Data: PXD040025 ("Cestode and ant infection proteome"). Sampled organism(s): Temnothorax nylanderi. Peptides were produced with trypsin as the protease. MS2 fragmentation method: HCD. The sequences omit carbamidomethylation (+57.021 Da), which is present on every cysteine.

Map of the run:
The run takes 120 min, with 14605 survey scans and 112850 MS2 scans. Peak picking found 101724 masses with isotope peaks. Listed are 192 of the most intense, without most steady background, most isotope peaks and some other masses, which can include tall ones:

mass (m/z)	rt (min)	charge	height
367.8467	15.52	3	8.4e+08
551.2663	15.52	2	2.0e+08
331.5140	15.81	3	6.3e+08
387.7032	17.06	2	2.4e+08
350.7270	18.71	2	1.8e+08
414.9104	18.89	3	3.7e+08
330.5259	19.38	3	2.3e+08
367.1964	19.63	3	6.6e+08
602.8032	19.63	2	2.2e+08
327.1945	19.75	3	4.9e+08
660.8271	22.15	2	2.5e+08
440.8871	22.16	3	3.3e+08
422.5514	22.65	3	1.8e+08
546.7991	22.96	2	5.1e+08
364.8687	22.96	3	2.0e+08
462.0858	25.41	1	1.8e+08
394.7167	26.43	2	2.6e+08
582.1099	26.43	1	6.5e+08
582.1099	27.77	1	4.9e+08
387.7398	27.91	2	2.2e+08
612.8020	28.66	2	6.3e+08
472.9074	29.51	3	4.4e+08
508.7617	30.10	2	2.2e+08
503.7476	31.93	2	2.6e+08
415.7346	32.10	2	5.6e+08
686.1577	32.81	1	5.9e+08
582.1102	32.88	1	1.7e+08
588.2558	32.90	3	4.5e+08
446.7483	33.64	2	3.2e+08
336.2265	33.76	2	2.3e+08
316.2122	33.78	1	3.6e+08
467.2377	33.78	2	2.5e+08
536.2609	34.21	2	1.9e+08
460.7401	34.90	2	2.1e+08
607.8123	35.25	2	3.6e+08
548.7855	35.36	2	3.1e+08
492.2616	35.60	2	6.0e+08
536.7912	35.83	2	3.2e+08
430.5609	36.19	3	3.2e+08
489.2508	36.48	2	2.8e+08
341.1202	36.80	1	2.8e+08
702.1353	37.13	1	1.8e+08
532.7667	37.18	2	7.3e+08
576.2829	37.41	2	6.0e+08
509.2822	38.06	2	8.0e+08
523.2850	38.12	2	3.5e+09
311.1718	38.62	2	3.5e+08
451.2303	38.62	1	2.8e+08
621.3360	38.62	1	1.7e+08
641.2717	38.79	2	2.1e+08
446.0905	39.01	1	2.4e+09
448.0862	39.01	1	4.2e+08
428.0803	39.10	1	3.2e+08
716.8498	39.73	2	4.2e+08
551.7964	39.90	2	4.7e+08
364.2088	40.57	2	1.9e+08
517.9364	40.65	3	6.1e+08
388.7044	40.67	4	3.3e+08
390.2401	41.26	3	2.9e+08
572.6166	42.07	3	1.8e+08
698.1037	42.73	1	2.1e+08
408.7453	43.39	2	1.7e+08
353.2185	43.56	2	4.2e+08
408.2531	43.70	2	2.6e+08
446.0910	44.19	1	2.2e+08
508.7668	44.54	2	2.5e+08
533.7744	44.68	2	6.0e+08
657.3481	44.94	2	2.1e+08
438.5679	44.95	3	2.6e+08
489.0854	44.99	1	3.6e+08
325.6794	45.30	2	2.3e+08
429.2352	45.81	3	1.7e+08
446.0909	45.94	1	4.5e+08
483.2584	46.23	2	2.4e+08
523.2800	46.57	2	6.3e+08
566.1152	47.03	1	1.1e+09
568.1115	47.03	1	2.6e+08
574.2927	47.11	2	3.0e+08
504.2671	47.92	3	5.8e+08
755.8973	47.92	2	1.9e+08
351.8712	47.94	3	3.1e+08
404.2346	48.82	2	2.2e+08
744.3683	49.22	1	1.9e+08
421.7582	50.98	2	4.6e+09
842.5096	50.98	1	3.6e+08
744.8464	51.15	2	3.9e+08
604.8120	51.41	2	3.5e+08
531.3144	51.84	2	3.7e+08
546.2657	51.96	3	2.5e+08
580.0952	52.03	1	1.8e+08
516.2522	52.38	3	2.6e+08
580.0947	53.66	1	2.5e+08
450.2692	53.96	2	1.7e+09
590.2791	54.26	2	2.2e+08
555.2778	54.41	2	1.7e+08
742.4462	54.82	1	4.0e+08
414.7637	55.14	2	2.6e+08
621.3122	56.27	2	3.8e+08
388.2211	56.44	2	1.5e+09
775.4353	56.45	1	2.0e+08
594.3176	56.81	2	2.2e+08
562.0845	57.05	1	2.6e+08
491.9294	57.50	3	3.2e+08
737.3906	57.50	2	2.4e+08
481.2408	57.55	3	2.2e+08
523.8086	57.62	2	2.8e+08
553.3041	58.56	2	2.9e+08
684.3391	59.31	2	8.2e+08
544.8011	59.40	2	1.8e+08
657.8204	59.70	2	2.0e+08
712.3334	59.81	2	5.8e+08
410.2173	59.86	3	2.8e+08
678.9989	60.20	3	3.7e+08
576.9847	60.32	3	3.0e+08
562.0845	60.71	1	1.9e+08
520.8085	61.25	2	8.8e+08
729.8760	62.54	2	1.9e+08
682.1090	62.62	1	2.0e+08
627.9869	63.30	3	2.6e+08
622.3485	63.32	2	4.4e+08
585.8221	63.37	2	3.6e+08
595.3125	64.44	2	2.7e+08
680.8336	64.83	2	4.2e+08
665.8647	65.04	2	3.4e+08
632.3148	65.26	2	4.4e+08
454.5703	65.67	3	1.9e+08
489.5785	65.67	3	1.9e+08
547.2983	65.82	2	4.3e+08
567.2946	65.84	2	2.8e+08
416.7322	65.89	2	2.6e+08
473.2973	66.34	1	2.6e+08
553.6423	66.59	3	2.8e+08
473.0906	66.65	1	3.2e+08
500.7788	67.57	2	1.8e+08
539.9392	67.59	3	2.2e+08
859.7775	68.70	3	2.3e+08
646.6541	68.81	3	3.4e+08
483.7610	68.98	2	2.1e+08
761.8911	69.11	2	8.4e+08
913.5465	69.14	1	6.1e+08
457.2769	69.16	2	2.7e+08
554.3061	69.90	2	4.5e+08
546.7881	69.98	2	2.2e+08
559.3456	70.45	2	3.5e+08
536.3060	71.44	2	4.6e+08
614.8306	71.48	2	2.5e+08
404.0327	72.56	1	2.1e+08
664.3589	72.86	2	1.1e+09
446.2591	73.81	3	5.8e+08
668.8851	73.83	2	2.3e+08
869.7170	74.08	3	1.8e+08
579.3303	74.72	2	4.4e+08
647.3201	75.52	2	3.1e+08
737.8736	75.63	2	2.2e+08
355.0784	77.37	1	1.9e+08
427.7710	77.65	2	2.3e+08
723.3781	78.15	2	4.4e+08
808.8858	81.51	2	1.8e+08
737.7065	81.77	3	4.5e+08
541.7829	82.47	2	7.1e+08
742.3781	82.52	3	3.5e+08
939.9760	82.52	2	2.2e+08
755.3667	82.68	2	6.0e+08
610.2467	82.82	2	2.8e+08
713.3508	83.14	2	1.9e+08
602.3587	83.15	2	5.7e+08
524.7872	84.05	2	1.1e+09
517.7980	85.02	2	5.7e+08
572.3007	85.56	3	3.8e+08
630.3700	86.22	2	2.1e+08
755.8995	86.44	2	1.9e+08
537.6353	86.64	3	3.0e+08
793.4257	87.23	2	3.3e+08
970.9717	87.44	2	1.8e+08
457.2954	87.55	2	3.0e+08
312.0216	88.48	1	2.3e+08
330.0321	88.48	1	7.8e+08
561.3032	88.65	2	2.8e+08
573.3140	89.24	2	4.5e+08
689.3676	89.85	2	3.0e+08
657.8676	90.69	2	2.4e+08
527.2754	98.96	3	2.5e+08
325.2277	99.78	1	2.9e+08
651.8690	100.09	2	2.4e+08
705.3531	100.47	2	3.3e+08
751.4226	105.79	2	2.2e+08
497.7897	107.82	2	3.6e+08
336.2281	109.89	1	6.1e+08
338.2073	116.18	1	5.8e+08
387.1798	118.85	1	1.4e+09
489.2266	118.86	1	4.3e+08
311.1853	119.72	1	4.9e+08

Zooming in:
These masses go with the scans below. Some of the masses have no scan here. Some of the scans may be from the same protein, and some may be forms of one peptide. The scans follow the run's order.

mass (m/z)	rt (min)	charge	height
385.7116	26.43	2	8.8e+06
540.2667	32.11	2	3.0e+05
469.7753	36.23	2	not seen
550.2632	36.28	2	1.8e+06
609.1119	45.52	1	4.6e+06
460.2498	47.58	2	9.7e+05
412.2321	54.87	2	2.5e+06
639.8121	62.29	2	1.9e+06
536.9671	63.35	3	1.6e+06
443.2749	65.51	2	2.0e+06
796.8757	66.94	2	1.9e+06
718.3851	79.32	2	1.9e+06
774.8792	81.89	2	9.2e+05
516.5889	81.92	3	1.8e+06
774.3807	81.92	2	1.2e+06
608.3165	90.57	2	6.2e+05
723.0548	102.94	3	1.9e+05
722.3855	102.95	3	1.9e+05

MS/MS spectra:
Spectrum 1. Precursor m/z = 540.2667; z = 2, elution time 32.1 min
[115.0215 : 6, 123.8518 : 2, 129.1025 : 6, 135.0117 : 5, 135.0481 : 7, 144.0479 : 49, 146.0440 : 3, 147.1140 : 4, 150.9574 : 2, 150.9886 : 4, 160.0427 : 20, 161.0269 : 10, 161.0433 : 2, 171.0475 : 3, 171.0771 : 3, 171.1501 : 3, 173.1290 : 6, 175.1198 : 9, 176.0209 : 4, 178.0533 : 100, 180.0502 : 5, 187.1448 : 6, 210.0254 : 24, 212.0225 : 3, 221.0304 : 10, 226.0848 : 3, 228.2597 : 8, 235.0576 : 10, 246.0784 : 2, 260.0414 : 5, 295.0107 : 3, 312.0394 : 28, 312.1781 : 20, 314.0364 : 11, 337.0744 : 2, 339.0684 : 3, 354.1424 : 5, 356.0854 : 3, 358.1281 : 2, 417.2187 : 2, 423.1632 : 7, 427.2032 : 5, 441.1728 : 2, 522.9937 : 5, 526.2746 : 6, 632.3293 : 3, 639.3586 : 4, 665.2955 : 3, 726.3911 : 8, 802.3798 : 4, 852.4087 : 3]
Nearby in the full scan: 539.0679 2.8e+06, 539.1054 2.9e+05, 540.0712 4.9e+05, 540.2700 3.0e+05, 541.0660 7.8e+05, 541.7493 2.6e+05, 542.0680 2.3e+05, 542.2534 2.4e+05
Candidates, best first:
1) [Gln->pyro-Glu]-QNQSLVDHR (99%)
Protein: Acetyl-CoA carboxylase-like isoform X1 (LOC112461509, A0A6J1QPR7, Temnothorax curvispinosus)
Annotation: y(1) 175.1198; b(2) 226.0848; y(2) 312.1781; b(3) 354.1424; b(4)-18 423.1632; y(3) 427.2032; b(4) 441.1728; y(4) 526.2746; y(5) 639.3586; y(6) 726.3911

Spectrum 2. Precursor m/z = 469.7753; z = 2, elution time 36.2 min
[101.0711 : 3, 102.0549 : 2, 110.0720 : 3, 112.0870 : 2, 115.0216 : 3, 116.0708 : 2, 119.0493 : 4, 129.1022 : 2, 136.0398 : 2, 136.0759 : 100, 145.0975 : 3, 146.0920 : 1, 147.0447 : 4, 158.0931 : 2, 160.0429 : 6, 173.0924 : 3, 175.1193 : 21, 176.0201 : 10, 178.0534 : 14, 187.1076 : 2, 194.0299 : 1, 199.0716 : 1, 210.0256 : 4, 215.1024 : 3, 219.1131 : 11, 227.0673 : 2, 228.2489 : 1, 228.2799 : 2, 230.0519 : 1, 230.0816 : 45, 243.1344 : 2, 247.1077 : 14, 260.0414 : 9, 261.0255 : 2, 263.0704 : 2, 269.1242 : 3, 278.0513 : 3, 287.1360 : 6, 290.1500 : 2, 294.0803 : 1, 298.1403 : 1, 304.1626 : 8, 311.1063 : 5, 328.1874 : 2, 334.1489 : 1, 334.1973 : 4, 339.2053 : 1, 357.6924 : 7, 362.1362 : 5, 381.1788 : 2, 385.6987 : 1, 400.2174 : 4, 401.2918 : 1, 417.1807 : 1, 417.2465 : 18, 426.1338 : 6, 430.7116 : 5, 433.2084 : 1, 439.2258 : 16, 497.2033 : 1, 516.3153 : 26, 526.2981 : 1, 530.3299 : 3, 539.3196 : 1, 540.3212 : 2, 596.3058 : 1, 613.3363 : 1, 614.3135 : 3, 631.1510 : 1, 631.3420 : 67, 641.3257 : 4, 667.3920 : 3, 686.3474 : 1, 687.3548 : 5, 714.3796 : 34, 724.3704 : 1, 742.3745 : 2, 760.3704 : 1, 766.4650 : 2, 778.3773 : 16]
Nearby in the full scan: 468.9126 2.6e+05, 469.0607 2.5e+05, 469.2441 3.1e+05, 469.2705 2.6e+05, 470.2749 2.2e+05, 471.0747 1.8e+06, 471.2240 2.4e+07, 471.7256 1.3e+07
Candidates, best first:
1) TAVHELLR (60%)
2) other (40%)
Protein: Acetyl-CoA carboxylase-like isoform X1 (LOC112461509, A0A6J1QPR7, Temnothorax curvispinosus), if the peptide is right
Annotation: imm. E 102.0549; imm. H 110.0720; imm. R-17 112.0870; a(2) 145.0975; y(1)-17 158.0931; b(2) 173.0924; y(1) 175.1193; y(5)(2+) 334.1973; y(3) 401.2918; y(4) 530.3299; y(5) 667.3920; y(6) 766.4650

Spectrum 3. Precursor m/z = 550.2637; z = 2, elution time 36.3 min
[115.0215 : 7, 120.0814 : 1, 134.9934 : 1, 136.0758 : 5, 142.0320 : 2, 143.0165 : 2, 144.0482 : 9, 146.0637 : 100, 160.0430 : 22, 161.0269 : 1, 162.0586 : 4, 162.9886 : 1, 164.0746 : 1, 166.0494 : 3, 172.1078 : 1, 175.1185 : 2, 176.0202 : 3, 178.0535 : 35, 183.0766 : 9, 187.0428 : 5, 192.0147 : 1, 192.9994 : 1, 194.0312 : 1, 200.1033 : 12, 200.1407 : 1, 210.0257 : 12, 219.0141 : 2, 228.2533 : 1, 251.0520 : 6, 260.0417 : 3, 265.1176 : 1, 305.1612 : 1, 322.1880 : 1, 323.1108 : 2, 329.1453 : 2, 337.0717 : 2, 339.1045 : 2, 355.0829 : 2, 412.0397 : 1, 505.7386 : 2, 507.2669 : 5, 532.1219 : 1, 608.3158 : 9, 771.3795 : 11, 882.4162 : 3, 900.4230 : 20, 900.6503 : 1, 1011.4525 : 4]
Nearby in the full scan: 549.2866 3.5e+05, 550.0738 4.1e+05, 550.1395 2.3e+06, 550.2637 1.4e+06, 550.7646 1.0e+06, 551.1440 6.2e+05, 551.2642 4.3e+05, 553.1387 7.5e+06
Candidates, best first:
1) AQEYTGQFR (99%)
Protein: Acetyl-CoA carboxylase-like isoform X1 (LOC112461509, A0A6J1QPR7, Temnothorax curvispinosus)
Annotation: imm. F 120.0814; imm. Y 136.0758; a(2) 172.1078; y(1) 175.1185; b(2)-17 183.0766; b(2) 200.1033; y(2)-17 305.1612; y(2) 322.1880; b(3) 329.1453; y(8)-18(2+) 505.7386; y(4) 507.2669; y(5) 608.3158; y(6) 771.3795; y(7)-18 882.4162; y(7) 900.4230; y(8)-17 1011.4525

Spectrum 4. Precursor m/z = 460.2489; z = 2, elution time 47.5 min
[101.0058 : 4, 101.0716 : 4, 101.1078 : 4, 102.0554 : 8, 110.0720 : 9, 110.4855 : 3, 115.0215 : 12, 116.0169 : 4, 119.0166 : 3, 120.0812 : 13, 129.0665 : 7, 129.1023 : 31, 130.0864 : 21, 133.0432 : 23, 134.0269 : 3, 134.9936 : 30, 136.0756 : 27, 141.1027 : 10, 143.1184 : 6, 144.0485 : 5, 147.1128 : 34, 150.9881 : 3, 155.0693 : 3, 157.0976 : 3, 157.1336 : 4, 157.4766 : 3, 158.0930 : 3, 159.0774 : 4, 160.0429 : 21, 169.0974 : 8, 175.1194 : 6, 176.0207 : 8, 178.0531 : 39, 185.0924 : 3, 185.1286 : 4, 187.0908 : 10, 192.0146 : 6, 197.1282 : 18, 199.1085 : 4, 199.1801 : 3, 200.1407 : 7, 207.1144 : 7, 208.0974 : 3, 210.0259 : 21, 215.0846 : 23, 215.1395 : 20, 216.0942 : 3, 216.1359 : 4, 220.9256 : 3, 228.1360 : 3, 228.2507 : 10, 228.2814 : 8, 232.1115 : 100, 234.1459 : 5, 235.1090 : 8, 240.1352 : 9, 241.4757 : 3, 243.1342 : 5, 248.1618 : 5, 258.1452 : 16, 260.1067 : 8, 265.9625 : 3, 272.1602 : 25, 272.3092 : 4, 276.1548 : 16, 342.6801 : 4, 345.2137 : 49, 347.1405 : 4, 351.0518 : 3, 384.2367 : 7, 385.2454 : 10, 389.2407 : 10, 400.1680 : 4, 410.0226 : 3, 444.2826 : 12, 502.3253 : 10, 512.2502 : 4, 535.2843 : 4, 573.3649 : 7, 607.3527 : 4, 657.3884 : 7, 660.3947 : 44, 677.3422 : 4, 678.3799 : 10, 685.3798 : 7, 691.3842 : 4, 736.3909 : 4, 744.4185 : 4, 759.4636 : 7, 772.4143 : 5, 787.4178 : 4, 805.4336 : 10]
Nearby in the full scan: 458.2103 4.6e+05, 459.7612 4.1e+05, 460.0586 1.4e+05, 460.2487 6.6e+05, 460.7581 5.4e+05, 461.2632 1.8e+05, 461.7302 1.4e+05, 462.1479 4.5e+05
Candidates, best first:
1) CVSALIEK (99%)
Protein: Acetyl-CoA carboxylase-like isoform X1 (LOC112461509, A0A6J1QPR7, Temnothorax curvispinosus)
Annotation: imm. K 101.1078; imm. E 102.0554; y(1)-18 129.1023; y(1)-17 130.0864; a(1) 133.0432; y(1) 147.1128; a(2) 232.1115; y(2)-18 258.1452; b(2) 260.1067; internal SAL 272.1602; y(2) 276.1548; b(3) 347.1405; internal SALI 385.2454; y(3) 389.2407; b(4)-18 400.1680; y(4) 502.3253; y(5) 573.3649; y(6) 660.3947; y(7) 759.4636

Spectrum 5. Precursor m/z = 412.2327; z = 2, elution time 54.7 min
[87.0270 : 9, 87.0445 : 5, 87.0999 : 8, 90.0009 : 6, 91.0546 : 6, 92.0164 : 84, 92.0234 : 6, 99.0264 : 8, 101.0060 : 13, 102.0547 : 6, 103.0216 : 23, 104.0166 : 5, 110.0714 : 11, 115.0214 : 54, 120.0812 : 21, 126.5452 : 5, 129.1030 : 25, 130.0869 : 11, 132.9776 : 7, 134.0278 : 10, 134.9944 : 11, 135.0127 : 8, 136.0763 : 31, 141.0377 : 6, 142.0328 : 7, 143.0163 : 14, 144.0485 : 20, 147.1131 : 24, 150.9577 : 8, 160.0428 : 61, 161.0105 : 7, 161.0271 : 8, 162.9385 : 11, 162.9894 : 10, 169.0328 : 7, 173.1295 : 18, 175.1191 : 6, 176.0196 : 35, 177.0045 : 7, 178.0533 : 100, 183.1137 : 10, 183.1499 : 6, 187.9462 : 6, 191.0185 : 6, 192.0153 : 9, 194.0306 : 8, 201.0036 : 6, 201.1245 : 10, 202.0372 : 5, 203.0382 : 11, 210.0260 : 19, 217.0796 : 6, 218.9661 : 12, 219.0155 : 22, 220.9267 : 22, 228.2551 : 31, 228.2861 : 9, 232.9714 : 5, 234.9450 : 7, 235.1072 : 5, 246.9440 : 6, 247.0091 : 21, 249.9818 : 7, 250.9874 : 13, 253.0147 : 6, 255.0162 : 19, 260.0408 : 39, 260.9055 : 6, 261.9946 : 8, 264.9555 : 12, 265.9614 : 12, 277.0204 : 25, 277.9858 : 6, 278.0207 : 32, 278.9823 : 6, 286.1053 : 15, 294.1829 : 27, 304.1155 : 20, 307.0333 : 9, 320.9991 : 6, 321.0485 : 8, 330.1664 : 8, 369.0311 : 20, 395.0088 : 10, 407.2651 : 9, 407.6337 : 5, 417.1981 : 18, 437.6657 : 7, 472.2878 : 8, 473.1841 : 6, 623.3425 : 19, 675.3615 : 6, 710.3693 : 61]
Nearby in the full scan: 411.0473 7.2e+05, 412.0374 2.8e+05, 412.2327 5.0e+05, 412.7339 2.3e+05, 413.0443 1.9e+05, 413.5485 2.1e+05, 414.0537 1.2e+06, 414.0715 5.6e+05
Candidates, best first:
1) ISSELFK (55%)
2) other (45%)
Protein: Acetyl-CoA carboxylase-like isoform X1 (LOC112461509, A0A6J1QPR7, Temnothorax curvispinosus), if the peptide is right
Annotation: imm. E 102.0547; imm. F 120.0812; y(1)-18 129.1030; y(1)-17 130.0869; y(1) 147.1131; a(2) 173.1295; b(2)-18 183.1137; b(2) 201.1245; y(2) 294.1829; y(3) 407.2651; b(4) 417.1981; y(5) 623.3425; y(6) 710.3693

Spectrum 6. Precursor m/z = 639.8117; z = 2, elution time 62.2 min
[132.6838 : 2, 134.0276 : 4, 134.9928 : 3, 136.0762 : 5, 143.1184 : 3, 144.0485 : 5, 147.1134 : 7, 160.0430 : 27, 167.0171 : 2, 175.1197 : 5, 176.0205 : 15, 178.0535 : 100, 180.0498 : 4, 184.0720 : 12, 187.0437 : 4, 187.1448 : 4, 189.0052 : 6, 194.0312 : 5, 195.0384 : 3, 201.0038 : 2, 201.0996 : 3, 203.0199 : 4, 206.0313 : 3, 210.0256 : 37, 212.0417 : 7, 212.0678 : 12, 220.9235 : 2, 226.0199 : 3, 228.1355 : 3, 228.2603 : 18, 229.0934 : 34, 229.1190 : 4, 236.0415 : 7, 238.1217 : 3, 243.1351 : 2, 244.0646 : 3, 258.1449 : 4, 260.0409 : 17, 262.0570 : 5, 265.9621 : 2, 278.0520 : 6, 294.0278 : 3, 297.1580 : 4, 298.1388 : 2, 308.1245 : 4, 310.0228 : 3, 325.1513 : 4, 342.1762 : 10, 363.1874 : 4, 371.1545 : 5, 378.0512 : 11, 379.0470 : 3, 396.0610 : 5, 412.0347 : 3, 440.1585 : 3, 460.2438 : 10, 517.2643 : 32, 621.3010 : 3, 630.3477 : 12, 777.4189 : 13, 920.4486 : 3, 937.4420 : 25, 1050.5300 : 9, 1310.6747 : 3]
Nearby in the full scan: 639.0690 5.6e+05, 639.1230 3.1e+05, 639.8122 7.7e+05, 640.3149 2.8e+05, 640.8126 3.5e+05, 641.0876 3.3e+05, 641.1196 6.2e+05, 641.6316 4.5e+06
Candidates, best first:
1) NNICFIGPSEK (99%)
Protein: Acetyl-CoA carboxylase-like isoform X1 (LOC112461509, A0A6J1QPR7, Temnothorax curvispinosus)
Annotation: y(1) 147.1134; a(2) 201.0996; b(2)-17 212.0678; b(2) 229.0934; y(2)-18 258.1449; b(3)-17 325.1513; b(3) 342.1762; y(3) 363.1874; internal GPSE 371.1545; y(4) 460.2438; y(5) 517.2643; y(6) 630.3477; y(7) 777.4189; y(8) 937.4420; y(9) 1050.5300

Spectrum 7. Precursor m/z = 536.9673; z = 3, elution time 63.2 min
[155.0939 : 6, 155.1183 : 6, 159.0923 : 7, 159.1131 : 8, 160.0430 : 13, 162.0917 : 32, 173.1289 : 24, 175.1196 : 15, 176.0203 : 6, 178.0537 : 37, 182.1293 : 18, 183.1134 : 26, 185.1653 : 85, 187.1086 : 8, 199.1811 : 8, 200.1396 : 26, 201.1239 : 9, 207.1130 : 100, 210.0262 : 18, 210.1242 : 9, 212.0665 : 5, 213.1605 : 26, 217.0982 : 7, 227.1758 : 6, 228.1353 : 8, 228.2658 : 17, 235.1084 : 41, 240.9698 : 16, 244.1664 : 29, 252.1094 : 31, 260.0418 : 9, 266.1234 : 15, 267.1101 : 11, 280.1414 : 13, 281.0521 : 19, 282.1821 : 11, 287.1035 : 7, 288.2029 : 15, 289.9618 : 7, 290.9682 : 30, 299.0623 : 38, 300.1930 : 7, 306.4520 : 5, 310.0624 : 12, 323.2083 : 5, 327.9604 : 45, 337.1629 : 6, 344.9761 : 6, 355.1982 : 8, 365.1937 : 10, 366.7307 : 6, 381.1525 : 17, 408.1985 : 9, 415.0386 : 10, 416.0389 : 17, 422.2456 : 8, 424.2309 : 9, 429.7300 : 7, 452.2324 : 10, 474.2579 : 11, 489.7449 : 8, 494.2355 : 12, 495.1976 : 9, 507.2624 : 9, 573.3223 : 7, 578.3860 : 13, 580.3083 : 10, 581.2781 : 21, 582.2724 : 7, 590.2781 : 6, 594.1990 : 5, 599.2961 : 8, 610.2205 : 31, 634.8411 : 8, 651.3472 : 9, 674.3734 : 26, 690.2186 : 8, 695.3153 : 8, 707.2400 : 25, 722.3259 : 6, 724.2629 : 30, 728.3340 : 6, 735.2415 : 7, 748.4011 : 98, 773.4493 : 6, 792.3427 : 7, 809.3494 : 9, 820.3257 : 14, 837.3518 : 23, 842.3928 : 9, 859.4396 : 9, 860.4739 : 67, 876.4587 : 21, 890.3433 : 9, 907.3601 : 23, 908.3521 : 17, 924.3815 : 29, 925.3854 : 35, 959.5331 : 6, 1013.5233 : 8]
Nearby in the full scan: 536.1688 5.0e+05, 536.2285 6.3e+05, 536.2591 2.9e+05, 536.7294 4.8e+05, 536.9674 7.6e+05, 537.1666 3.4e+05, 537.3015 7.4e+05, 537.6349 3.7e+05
Candidates, best first:
1) QVLIAAHQPAYELR (99%)
Protein: Acetyl-CoA carboxylase-like isoform X1 (LOC112461509, A0A6J1QPR7, Temnothorax curvispinosus)
Annotation: y(1) 175.1196; a(2) 200.1396; b(2)-18 210.1242; b(2) 228.1353; y(2) 288.2029; b(3)-18 323.2083; b(8)-18(2+) 422.2456; y(7)-18(2+) 429.7300; y(8)(2+) 507.2624; y(4) 580.3083; y(11)(2+) 634.8411; y(5) 651.3472; y(6) 748.4011; y(7)-17 859.4396; y(7) 876.4587; y(8) 1013.5233

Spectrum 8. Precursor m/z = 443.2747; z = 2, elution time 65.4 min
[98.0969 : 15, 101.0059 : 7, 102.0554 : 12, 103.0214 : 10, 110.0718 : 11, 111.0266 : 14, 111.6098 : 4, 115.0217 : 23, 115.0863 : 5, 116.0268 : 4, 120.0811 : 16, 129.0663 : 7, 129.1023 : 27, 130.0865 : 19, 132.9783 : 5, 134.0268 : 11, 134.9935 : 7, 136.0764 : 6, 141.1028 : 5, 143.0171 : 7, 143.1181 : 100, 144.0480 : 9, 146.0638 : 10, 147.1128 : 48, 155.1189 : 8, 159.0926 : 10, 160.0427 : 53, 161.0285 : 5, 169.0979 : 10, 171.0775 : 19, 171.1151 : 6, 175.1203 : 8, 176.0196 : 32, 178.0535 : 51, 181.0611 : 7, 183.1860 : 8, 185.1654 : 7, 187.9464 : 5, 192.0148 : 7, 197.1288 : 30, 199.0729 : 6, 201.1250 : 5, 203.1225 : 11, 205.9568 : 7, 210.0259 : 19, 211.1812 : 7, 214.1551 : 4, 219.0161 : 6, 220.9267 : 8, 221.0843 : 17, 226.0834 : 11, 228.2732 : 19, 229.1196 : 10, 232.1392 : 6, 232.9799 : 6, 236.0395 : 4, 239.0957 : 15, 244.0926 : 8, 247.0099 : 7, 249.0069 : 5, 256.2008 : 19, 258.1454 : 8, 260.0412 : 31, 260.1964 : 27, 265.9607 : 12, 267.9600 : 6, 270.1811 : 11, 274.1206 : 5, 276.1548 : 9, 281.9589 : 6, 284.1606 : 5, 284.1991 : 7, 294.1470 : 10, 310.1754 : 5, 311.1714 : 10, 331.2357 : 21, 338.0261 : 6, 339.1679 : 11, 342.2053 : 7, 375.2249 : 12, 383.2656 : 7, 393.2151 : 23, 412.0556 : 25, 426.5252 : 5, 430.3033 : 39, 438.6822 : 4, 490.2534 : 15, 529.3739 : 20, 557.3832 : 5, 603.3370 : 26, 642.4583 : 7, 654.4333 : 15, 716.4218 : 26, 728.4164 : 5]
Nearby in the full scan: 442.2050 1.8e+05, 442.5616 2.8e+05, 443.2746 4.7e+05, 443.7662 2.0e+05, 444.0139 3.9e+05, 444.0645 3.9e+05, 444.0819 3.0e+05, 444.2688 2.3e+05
Candidates, best first:
1) ENLVVALK (95%)
Protein: a variant or close relative of Acetyl-CoA carboxylase-like isoform X1 (LOC112461509, A0A6J1QPR7, Temnothorax curvispinosus)
Annotation: a(1) 102.0554; y(1)-18 129.1023; y(1)-17 130.0865; y(1) 147.1128; b(2)-18 226.0834; b(2) 244.0926; y(2) 260.1964; y(3) 331.2357; b(3)-18 339.1679; y(4) 430.3033; y(5) 529.3739; y(6) 642.4583

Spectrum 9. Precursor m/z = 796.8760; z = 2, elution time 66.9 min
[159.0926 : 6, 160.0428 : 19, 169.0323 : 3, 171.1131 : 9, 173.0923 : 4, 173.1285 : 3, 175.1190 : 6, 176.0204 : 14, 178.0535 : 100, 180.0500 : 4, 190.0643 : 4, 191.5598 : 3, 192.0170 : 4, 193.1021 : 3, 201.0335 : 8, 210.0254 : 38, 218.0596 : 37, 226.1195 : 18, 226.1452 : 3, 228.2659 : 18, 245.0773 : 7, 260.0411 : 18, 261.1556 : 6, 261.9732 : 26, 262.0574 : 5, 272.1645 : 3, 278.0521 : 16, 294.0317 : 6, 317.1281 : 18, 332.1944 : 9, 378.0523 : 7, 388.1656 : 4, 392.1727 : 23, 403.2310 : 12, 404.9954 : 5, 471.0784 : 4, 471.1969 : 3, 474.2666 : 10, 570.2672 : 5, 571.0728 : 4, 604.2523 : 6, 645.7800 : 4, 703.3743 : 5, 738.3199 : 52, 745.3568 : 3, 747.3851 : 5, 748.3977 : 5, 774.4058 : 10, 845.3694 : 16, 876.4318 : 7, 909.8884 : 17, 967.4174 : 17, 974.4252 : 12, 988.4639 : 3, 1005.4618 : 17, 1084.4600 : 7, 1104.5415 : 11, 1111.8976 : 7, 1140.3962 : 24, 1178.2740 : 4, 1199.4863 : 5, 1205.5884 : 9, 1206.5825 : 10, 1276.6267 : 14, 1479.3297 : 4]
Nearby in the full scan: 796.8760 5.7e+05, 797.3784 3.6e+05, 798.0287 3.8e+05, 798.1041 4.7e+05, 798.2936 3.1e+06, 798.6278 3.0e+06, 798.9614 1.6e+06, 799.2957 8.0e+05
Candidates, best first:
1) GCVATVEECLAAANK (99%)
Protein: Acetyl-CoA carboxylase-like isoform X1 (LOC112461509, A0A6J1QPR7, Temnothorax curvispinosus)
Annotation: a(2) 190.0643; b(2) 218.0596; y(2) 261.1556; b(3) 317.1281; y(3) 332.1944; b(4) 388.1656; y(4) 403.2310; b(5)-18 471.1969; y(5) 474.2666; b(6)-18 570.2672; y(7) 747.3851; y(8) 876.4318; y(9) 1005.4618; y(10) 1104.5415; y(11) 1205.5884; y(11) 13C 1206.5825; y(12) 1276.6267

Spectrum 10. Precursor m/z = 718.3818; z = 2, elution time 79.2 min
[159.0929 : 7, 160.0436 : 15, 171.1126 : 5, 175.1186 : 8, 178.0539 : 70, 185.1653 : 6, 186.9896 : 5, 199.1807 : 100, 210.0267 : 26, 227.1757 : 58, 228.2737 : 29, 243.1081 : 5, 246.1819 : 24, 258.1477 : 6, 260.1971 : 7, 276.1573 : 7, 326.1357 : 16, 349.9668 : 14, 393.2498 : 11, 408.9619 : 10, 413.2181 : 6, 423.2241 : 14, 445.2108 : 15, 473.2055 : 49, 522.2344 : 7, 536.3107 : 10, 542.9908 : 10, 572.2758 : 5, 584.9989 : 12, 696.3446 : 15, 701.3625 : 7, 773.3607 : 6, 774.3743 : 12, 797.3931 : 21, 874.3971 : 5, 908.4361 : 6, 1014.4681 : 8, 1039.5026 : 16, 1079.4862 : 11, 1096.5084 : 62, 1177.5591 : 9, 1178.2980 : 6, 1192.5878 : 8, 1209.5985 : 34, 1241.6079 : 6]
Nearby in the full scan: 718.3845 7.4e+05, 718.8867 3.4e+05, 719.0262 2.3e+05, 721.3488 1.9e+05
Candidates, best first:
1) IIIGNQTCIFEK (90%)
Protein: Acetyl-CoA carboxylase-like isoform X1 (LOC112461509, A0A6J1QPR7, Temnothorax curvispinosus)
Annotation: internal IG 171.1126; a(2) 199.1807; b(2) 227.1757; internal NQ 243.1081; y(2)-18 258.1477; y(2) 276.1573; internal IGNQ 413.2181; y(3) 423.2241; y(4) 536.3107; y(5) 696.3446; y(6) 797.3931; y(7)-17 908.4361; y(8) 1039.5026; y(9)-17 1079.4862; y(9) 1096.5084; y(10)-17 1192.5878; y(10) 1209.5985

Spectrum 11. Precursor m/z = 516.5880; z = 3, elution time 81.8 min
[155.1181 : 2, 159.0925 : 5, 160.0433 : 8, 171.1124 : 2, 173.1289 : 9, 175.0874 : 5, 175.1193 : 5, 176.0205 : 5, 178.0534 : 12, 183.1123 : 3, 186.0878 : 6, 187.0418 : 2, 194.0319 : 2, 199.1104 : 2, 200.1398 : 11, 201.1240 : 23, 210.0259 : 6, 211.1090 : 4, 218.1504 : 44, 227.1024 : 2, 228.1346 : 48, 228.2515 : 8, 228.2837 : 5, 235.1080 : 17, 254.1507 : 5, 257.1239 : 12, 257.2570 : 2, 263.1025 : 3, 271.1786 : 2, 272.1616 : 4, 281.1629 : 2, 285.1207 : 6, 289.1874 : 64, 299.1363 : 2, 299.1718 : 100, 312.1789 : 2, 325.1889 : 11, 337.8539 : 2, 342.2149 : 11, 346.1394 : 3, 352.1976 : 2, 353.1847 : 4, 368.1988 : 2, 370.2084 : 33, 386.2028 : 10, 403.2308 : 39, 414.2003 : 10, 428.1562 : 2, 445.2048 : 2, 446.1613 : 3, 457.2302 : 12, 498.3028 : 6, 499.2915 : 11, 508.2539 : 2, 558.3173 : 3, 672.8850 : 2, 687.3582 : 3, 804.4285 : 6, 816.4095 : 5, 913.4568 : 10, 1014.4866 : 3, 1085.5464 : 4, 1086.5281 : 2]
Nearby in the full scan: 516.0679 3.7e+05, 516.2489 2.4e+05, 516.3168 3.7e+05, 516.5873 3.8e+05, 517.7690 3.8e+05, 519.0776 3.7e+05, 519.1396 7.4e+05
Candidates, best first:
1) DFTVATPEEFVHR (90%)
Protein: Acetyl-CoA carboxylase-like isoform X1 (LOC112461509, A0A6J1QPR7, Temnothorax curvispinosus)
Annotation: y(1) 175.1193; a(2) 235.1080; b(2) 263.1025; y(2) 312.1789; b(3)-18 346.1394; b(4)-18 445.2048; y(7)(2+) 457.2302; y(4) 558.3173; y(5) 687.3582; y(6) 816.4095; y(7) 913.4568; y(9) 1085.5464

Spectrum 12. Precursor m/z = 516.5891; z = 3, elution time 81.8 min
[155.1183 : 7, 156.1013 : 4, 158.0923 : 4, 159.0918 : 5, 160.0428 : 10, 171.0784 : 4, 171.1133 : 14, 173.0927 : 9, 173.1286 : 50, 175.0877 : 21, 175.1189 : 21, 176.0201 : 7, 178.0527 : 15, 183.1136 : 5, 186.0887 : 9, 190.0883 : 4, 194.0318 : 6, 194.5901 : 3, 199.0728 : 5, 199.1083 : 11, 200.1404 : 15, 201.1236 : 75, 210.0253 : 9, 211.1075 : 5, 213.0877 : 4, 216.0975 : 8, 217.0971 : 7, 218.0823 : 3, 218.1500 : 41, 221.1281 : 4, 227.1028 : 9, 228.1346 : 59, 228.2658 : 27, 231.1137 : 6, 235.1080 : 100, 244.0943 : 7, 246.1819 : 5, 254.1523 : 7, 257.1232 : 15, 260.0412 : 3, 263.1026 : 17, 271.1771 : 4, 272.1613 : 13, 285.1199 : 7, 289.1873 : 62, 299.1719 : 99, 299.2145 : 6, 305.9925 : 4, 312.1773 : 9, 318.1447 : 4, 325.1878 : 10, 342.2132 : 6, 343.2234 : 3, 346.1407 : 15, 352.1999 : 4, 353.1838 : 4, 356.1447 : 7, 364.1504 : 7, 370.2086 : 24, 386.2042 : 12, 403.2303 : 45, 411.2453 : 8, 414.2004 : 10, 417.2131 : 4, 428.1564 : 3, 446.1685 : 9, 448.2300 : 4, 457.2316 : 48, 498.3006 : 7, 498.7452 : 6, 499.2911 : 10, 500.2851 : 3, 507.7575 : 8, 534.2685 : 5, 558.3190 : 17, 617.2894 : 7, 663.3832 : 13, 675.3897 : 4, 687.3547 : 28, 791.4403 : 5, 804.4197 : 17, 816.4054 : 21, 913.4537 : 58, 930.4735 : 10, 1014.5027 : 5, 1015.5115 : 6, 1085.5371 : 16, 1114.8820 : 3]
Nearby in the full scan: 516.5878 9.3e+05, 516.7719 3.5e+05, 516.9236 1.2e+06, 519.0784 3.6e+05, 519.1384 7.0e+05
The same precursor as scan 11 and at about the same time. Recurring here: that scan's y(1), y(2), y(4), y(5), y(6), y(7), y(7)(2+) and y(9).
Candidates, best first:
1) DFTVATPEEFVHR (99%)
Protein: Acetyl-CoA carboxylase-like isoform X1 (LOC112461509, A0A6J1QPR7, Temnothorax curvispinosus)
Annotation: y(1)-17 158.0923; y(1) 175.1189; a(2) 235.1080; internal TVA-18 254.1523; b(2) 263.1026; internal TVA 272.1613; y(2) 312.1773; b(3)-18 346.1407; internal PEE 356.1447; b(3) 364.1504; y(3) 411.2453; y(7)-18(2+) 448.2300; y(7)(2+) 457.2316; y(8)-18(2+) 498.7452; y(8)(2+) 507.7575; y(9)-18(2+) 534.2685; y(4) 558.3190; b(6)-18 617.2894; y(5) 687.3547; y(6) 816.4054; y(7) 913.4537; y(8) 1014.5027; y(8) 13C 1015.5115; y(9) 1085.5371

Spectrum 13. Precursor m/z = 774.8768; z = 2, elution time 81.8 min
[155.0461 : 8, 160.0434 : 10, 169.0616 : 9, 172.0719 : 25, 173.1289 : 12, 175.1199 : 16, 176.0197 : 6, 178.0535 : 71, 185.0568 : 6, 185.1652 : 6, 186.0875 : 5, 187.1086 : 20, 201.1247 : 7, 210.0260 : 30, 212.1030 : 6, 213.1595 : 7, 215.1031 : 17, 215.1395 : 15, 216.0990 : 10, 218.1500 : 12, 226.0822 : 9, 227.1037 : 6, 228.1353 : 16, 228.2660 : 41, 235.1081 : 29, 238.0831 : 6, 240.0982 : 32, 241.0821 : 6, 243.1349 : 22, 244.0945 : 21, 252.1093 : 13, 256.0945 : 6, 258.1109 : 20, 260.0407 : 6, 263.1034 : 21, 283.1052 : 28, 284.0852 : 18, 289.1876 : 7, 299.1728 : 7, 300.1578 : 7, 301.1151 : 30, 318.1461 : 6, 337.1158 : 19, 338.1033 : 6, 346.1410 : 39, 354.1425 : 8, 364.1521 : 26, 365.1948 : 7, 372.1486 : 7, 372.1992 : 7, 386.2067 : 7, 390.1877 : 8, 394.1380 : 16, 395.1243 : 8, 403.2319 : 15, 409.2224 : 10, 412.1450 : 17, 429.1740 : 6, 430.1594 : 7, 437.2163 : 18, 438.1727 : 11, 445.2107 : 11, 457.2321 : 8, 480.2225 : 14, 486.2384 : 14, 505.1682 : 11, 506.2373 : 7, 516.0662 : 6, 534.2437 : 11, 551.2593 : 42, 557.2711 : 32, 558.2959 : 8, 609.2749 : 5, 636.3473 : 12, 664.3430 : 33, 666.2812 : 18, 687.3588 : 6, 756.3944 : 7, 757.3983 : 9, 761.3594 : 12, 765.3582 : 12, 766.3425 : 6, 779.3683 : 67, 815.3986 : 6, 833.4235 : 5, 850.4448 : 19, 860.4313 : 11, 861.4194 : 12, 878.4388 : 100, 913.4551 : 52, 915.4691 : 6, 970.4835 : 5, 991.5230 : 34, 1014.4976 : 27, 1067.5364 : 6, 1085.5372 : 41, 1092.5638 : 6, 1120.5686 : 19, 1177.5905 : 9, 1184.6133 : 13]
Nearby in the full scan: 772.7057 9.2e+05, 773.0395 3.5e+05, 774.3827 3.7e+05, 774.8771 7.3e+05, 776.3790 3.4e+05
Candidates, best first:
1) DFTVATPEEFVHR selected as M+1 (90%)
Protein: Acetyl-CoA carboxylase-like isoform X1 (LOC112461509, A0A6J1QPR7, Temnothorax curvispinosus)
Annotation: y(1) 175.1199; a(2) 235.1081; b(2) 263.1034; b(3)-18 346.1410; b(3) 364.1521; b(4)-18 445.2107; y(7)(2+) 457.2321; y(5) 687.3588; y(7) 913.4551; y(8) 1014.4976; y(9)-18 1067.5364; y(9) 1085.5372; y(10) 1184.6133

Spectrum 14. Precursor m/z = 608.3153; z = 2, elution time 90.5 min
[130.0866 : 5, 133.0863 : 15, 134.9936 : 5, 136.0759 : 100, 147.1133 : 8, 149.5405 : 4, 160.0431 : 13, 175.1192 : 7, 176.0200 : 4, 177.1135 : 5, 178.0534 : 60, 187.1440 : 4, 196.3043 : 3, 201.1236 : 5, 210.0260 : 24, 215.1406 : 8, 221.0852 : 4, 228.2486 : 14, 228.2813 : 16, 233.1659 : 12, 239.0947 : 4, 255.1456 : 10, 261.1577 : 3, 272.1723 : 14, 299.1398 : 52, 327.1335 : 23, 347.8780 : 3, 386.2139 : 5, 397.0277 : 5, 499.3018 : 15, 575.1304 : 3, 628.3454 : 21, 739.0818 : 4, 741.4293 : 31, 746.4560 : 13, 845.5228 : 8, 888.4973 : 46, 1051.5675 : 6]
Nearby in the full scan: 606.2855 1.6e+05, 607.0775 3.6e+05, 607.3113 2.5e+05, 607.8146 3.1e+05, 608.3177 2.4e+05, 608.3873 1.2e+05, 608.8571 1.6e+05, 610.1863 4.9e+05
Candidates, best first:
1) YYFLELNPR selected as M+1 (99%)
Protein: Acetyl-CoA carboxylase-like isoform X1 (LOC112461509, A0A6J1QPR7, Temnothorax curvispinosus)
Annotation: imm. Y 136.0759; y(1) 175.1192; y(2)-17 255.1456; y(2) 272.1723; a(2) 299.1398; b(2) 327.1335; y(3) 386.2139; y(4) 499.3018; y(5) 628.3454; y(6) 741.4293; y(7) 888.4973; y(8) 1051.5675

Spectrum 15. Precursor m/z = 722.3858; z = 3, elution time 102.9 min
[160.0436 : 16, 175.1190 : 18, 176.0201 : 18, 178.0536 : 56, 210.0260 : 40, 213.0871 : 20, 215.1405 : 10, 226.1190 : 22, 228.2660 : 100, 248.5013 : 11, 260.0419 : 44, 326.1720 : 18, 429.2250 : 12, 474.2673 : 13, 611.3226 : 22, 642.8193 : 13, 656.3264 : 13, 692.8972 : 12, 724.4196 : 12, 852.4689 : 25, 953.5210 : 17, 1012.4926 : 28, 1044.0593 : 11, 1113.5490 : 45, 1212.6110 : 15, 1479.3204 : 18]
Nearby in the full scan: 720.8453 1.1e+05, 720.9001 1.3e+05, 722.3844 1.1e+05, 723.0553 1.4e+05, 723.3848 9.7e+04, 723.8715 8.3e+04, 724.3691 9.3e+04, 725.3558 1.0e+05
Candidates, best first:
1) SDKPDILLAVTCGALHIADR (90%)
Protein: Acetyl-CoA carboxylase-like isoform X1 (LOC112461509, A0A6J1QPR7, Temnothorax curvispinosus)
Annotation: y(1) 175.1190; internal PDI 326.1720; y(4) 474.2673; y(5) 611.3226; b(6) 656.3264; y(6) 724.4196; y(8) 852.4689; b(9) 953.5210; y(9) 1012.4926; y(10) 1113.5490; y(11) 1212.6110

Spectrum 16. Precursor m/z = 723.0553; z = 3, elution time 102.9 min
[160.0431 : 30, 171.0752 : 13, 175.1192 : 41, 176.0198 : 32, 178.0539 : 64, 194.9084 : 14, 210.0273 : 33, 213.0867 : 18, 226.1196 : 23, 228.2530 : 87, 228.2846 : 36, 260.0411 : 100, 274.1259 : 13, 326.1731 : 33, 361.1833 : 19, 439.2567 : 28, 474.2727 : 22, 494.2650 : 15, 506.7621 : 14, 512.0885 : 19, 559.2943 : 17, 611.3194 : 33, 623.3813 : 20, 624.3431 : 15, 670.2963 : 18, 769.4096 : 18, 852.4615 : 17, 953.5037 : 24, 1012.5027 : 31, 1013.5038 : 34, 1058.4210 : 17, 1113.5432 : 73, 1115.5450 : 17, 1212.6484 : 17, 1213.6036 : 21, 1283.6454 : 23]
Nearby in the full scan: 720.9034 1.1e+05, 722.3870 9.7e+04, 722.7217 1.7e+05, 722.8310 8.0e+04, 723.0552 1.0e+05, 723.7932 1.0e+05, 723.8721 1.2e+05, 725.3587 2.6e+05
Candidates, best first:
1) SDKPDILLAVTCGALHIADR selected as M+2 (90%)
Protein: Acetyl-CoA carboxylase-like isoform X1 (LOC112461509, A0A6J1QPR7, Temnothorax curvispinosus)
Annotation: y(1) 175.1192; internal PDI 326.1731; y(3) 361.1833; internal PDIL 439.2567; y(4) 474.2727; y(9)(2+) 506.7621; y(5) 611.3194; internal PDILLA 623.3813; b(7) 769.4096; y(8) 852.4615; y(9) 1012.5027; y(9) 13C 1013.5038; y(10) 1113.5432; y(12) 1283.6454

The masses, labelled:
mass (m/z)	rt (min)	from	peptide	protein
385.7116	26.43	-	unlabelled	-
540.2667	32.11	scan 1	[Gln->pyro-Glu]-QNQSLVDHR	Acetyl-CoA carboxylase-like isoform X1 (A0A6J1QPR7)
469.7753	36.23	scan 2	TAVHELLR (uncertain)	Acetyl-CoA carboxylase-like isoform X1 (A0A6J1QPR7), if the peptide is right
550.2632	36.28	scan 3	AQEYTGQFR	Acetyl-CoA carboxylase-like isoform X1 (A0A6J1QPR7)
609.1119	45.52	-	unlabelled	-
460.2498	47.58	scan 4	CVSALIEK	Acetyl-CoA carboxylase-like isoform X1 (A0A6J1QPR7)
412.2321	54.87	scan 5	ISSELFK (uncertain)	Acetyl-CoA carboxylase-like isoform X1 (A0A6J1QPR7), if the peptide is right
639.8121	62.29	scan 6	NNICFIGPSEK	Acetyl-CoA carboxylase-like isoform X1 (A0A6J1QPR7)
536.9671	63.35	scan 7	QVLIAAHQPAYELR	Acetyl-CoA carboxylase-like isoform X1 (A0A6J1QPR7)
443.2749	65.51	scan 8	ENLVVALK	a variant or close relative of Acetyl-CoA carboxylase-like isoform X1 (A0A6J1QPR7)
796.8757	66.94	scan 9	GCVATVEECLAAANK	Acetyl-CoA carboxylase-like isoform X1 (A0A6J1QPR7)
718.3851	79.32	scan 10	IIIGNQTCIFEK	Acetyl-CoA carboxylase-like isoform X1 (A0A6J1QPR7)
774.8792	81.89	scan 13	DFTVATPEEFVHR selected as M+1	Acetyl-CoA carboxylase-like isoform X1 (A0A6J1QPR7)
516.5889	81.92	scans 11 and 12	DFTVATPEEFVHR	Acetyl-CoA carboxylase-like isoform X1 (A0A6J1QPR7)
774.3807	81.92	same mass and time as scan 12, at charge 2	DFTVATPEEFVHR	Acetyl-CoA carboxylase-like isoform X1 (A0A6J1QPR7)
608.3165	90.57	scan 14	YYFLELNPR selected as M+1	Acetyl-CoA carboxylase-like isoform X1 (A0A6J1QPR7)
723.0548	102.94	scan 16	SDKPDILLAVTCGALHIADR selected as M+2	Acetyl-CoA carboxylase-like isoform X1 (A0A6J1QPR7)
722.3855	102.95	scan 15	SDKPDILLAVTCGALHIADR	Acetyl-CoA carboxylase-like isoform X1 (A0A6J1QPR7)

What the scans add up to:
- Scans 1, 3, 4, 6, 7, 8, 9, 10, 11, 12, 13, 14, 15 and 16: 11 peptides of Acetyl-CoA carboxylase-like isoform X1 (LOC112461509, A0A6J1QPR7, Temnothorax curvispinosus) or of its close relatives. Scans 2 and 5 may belong here too.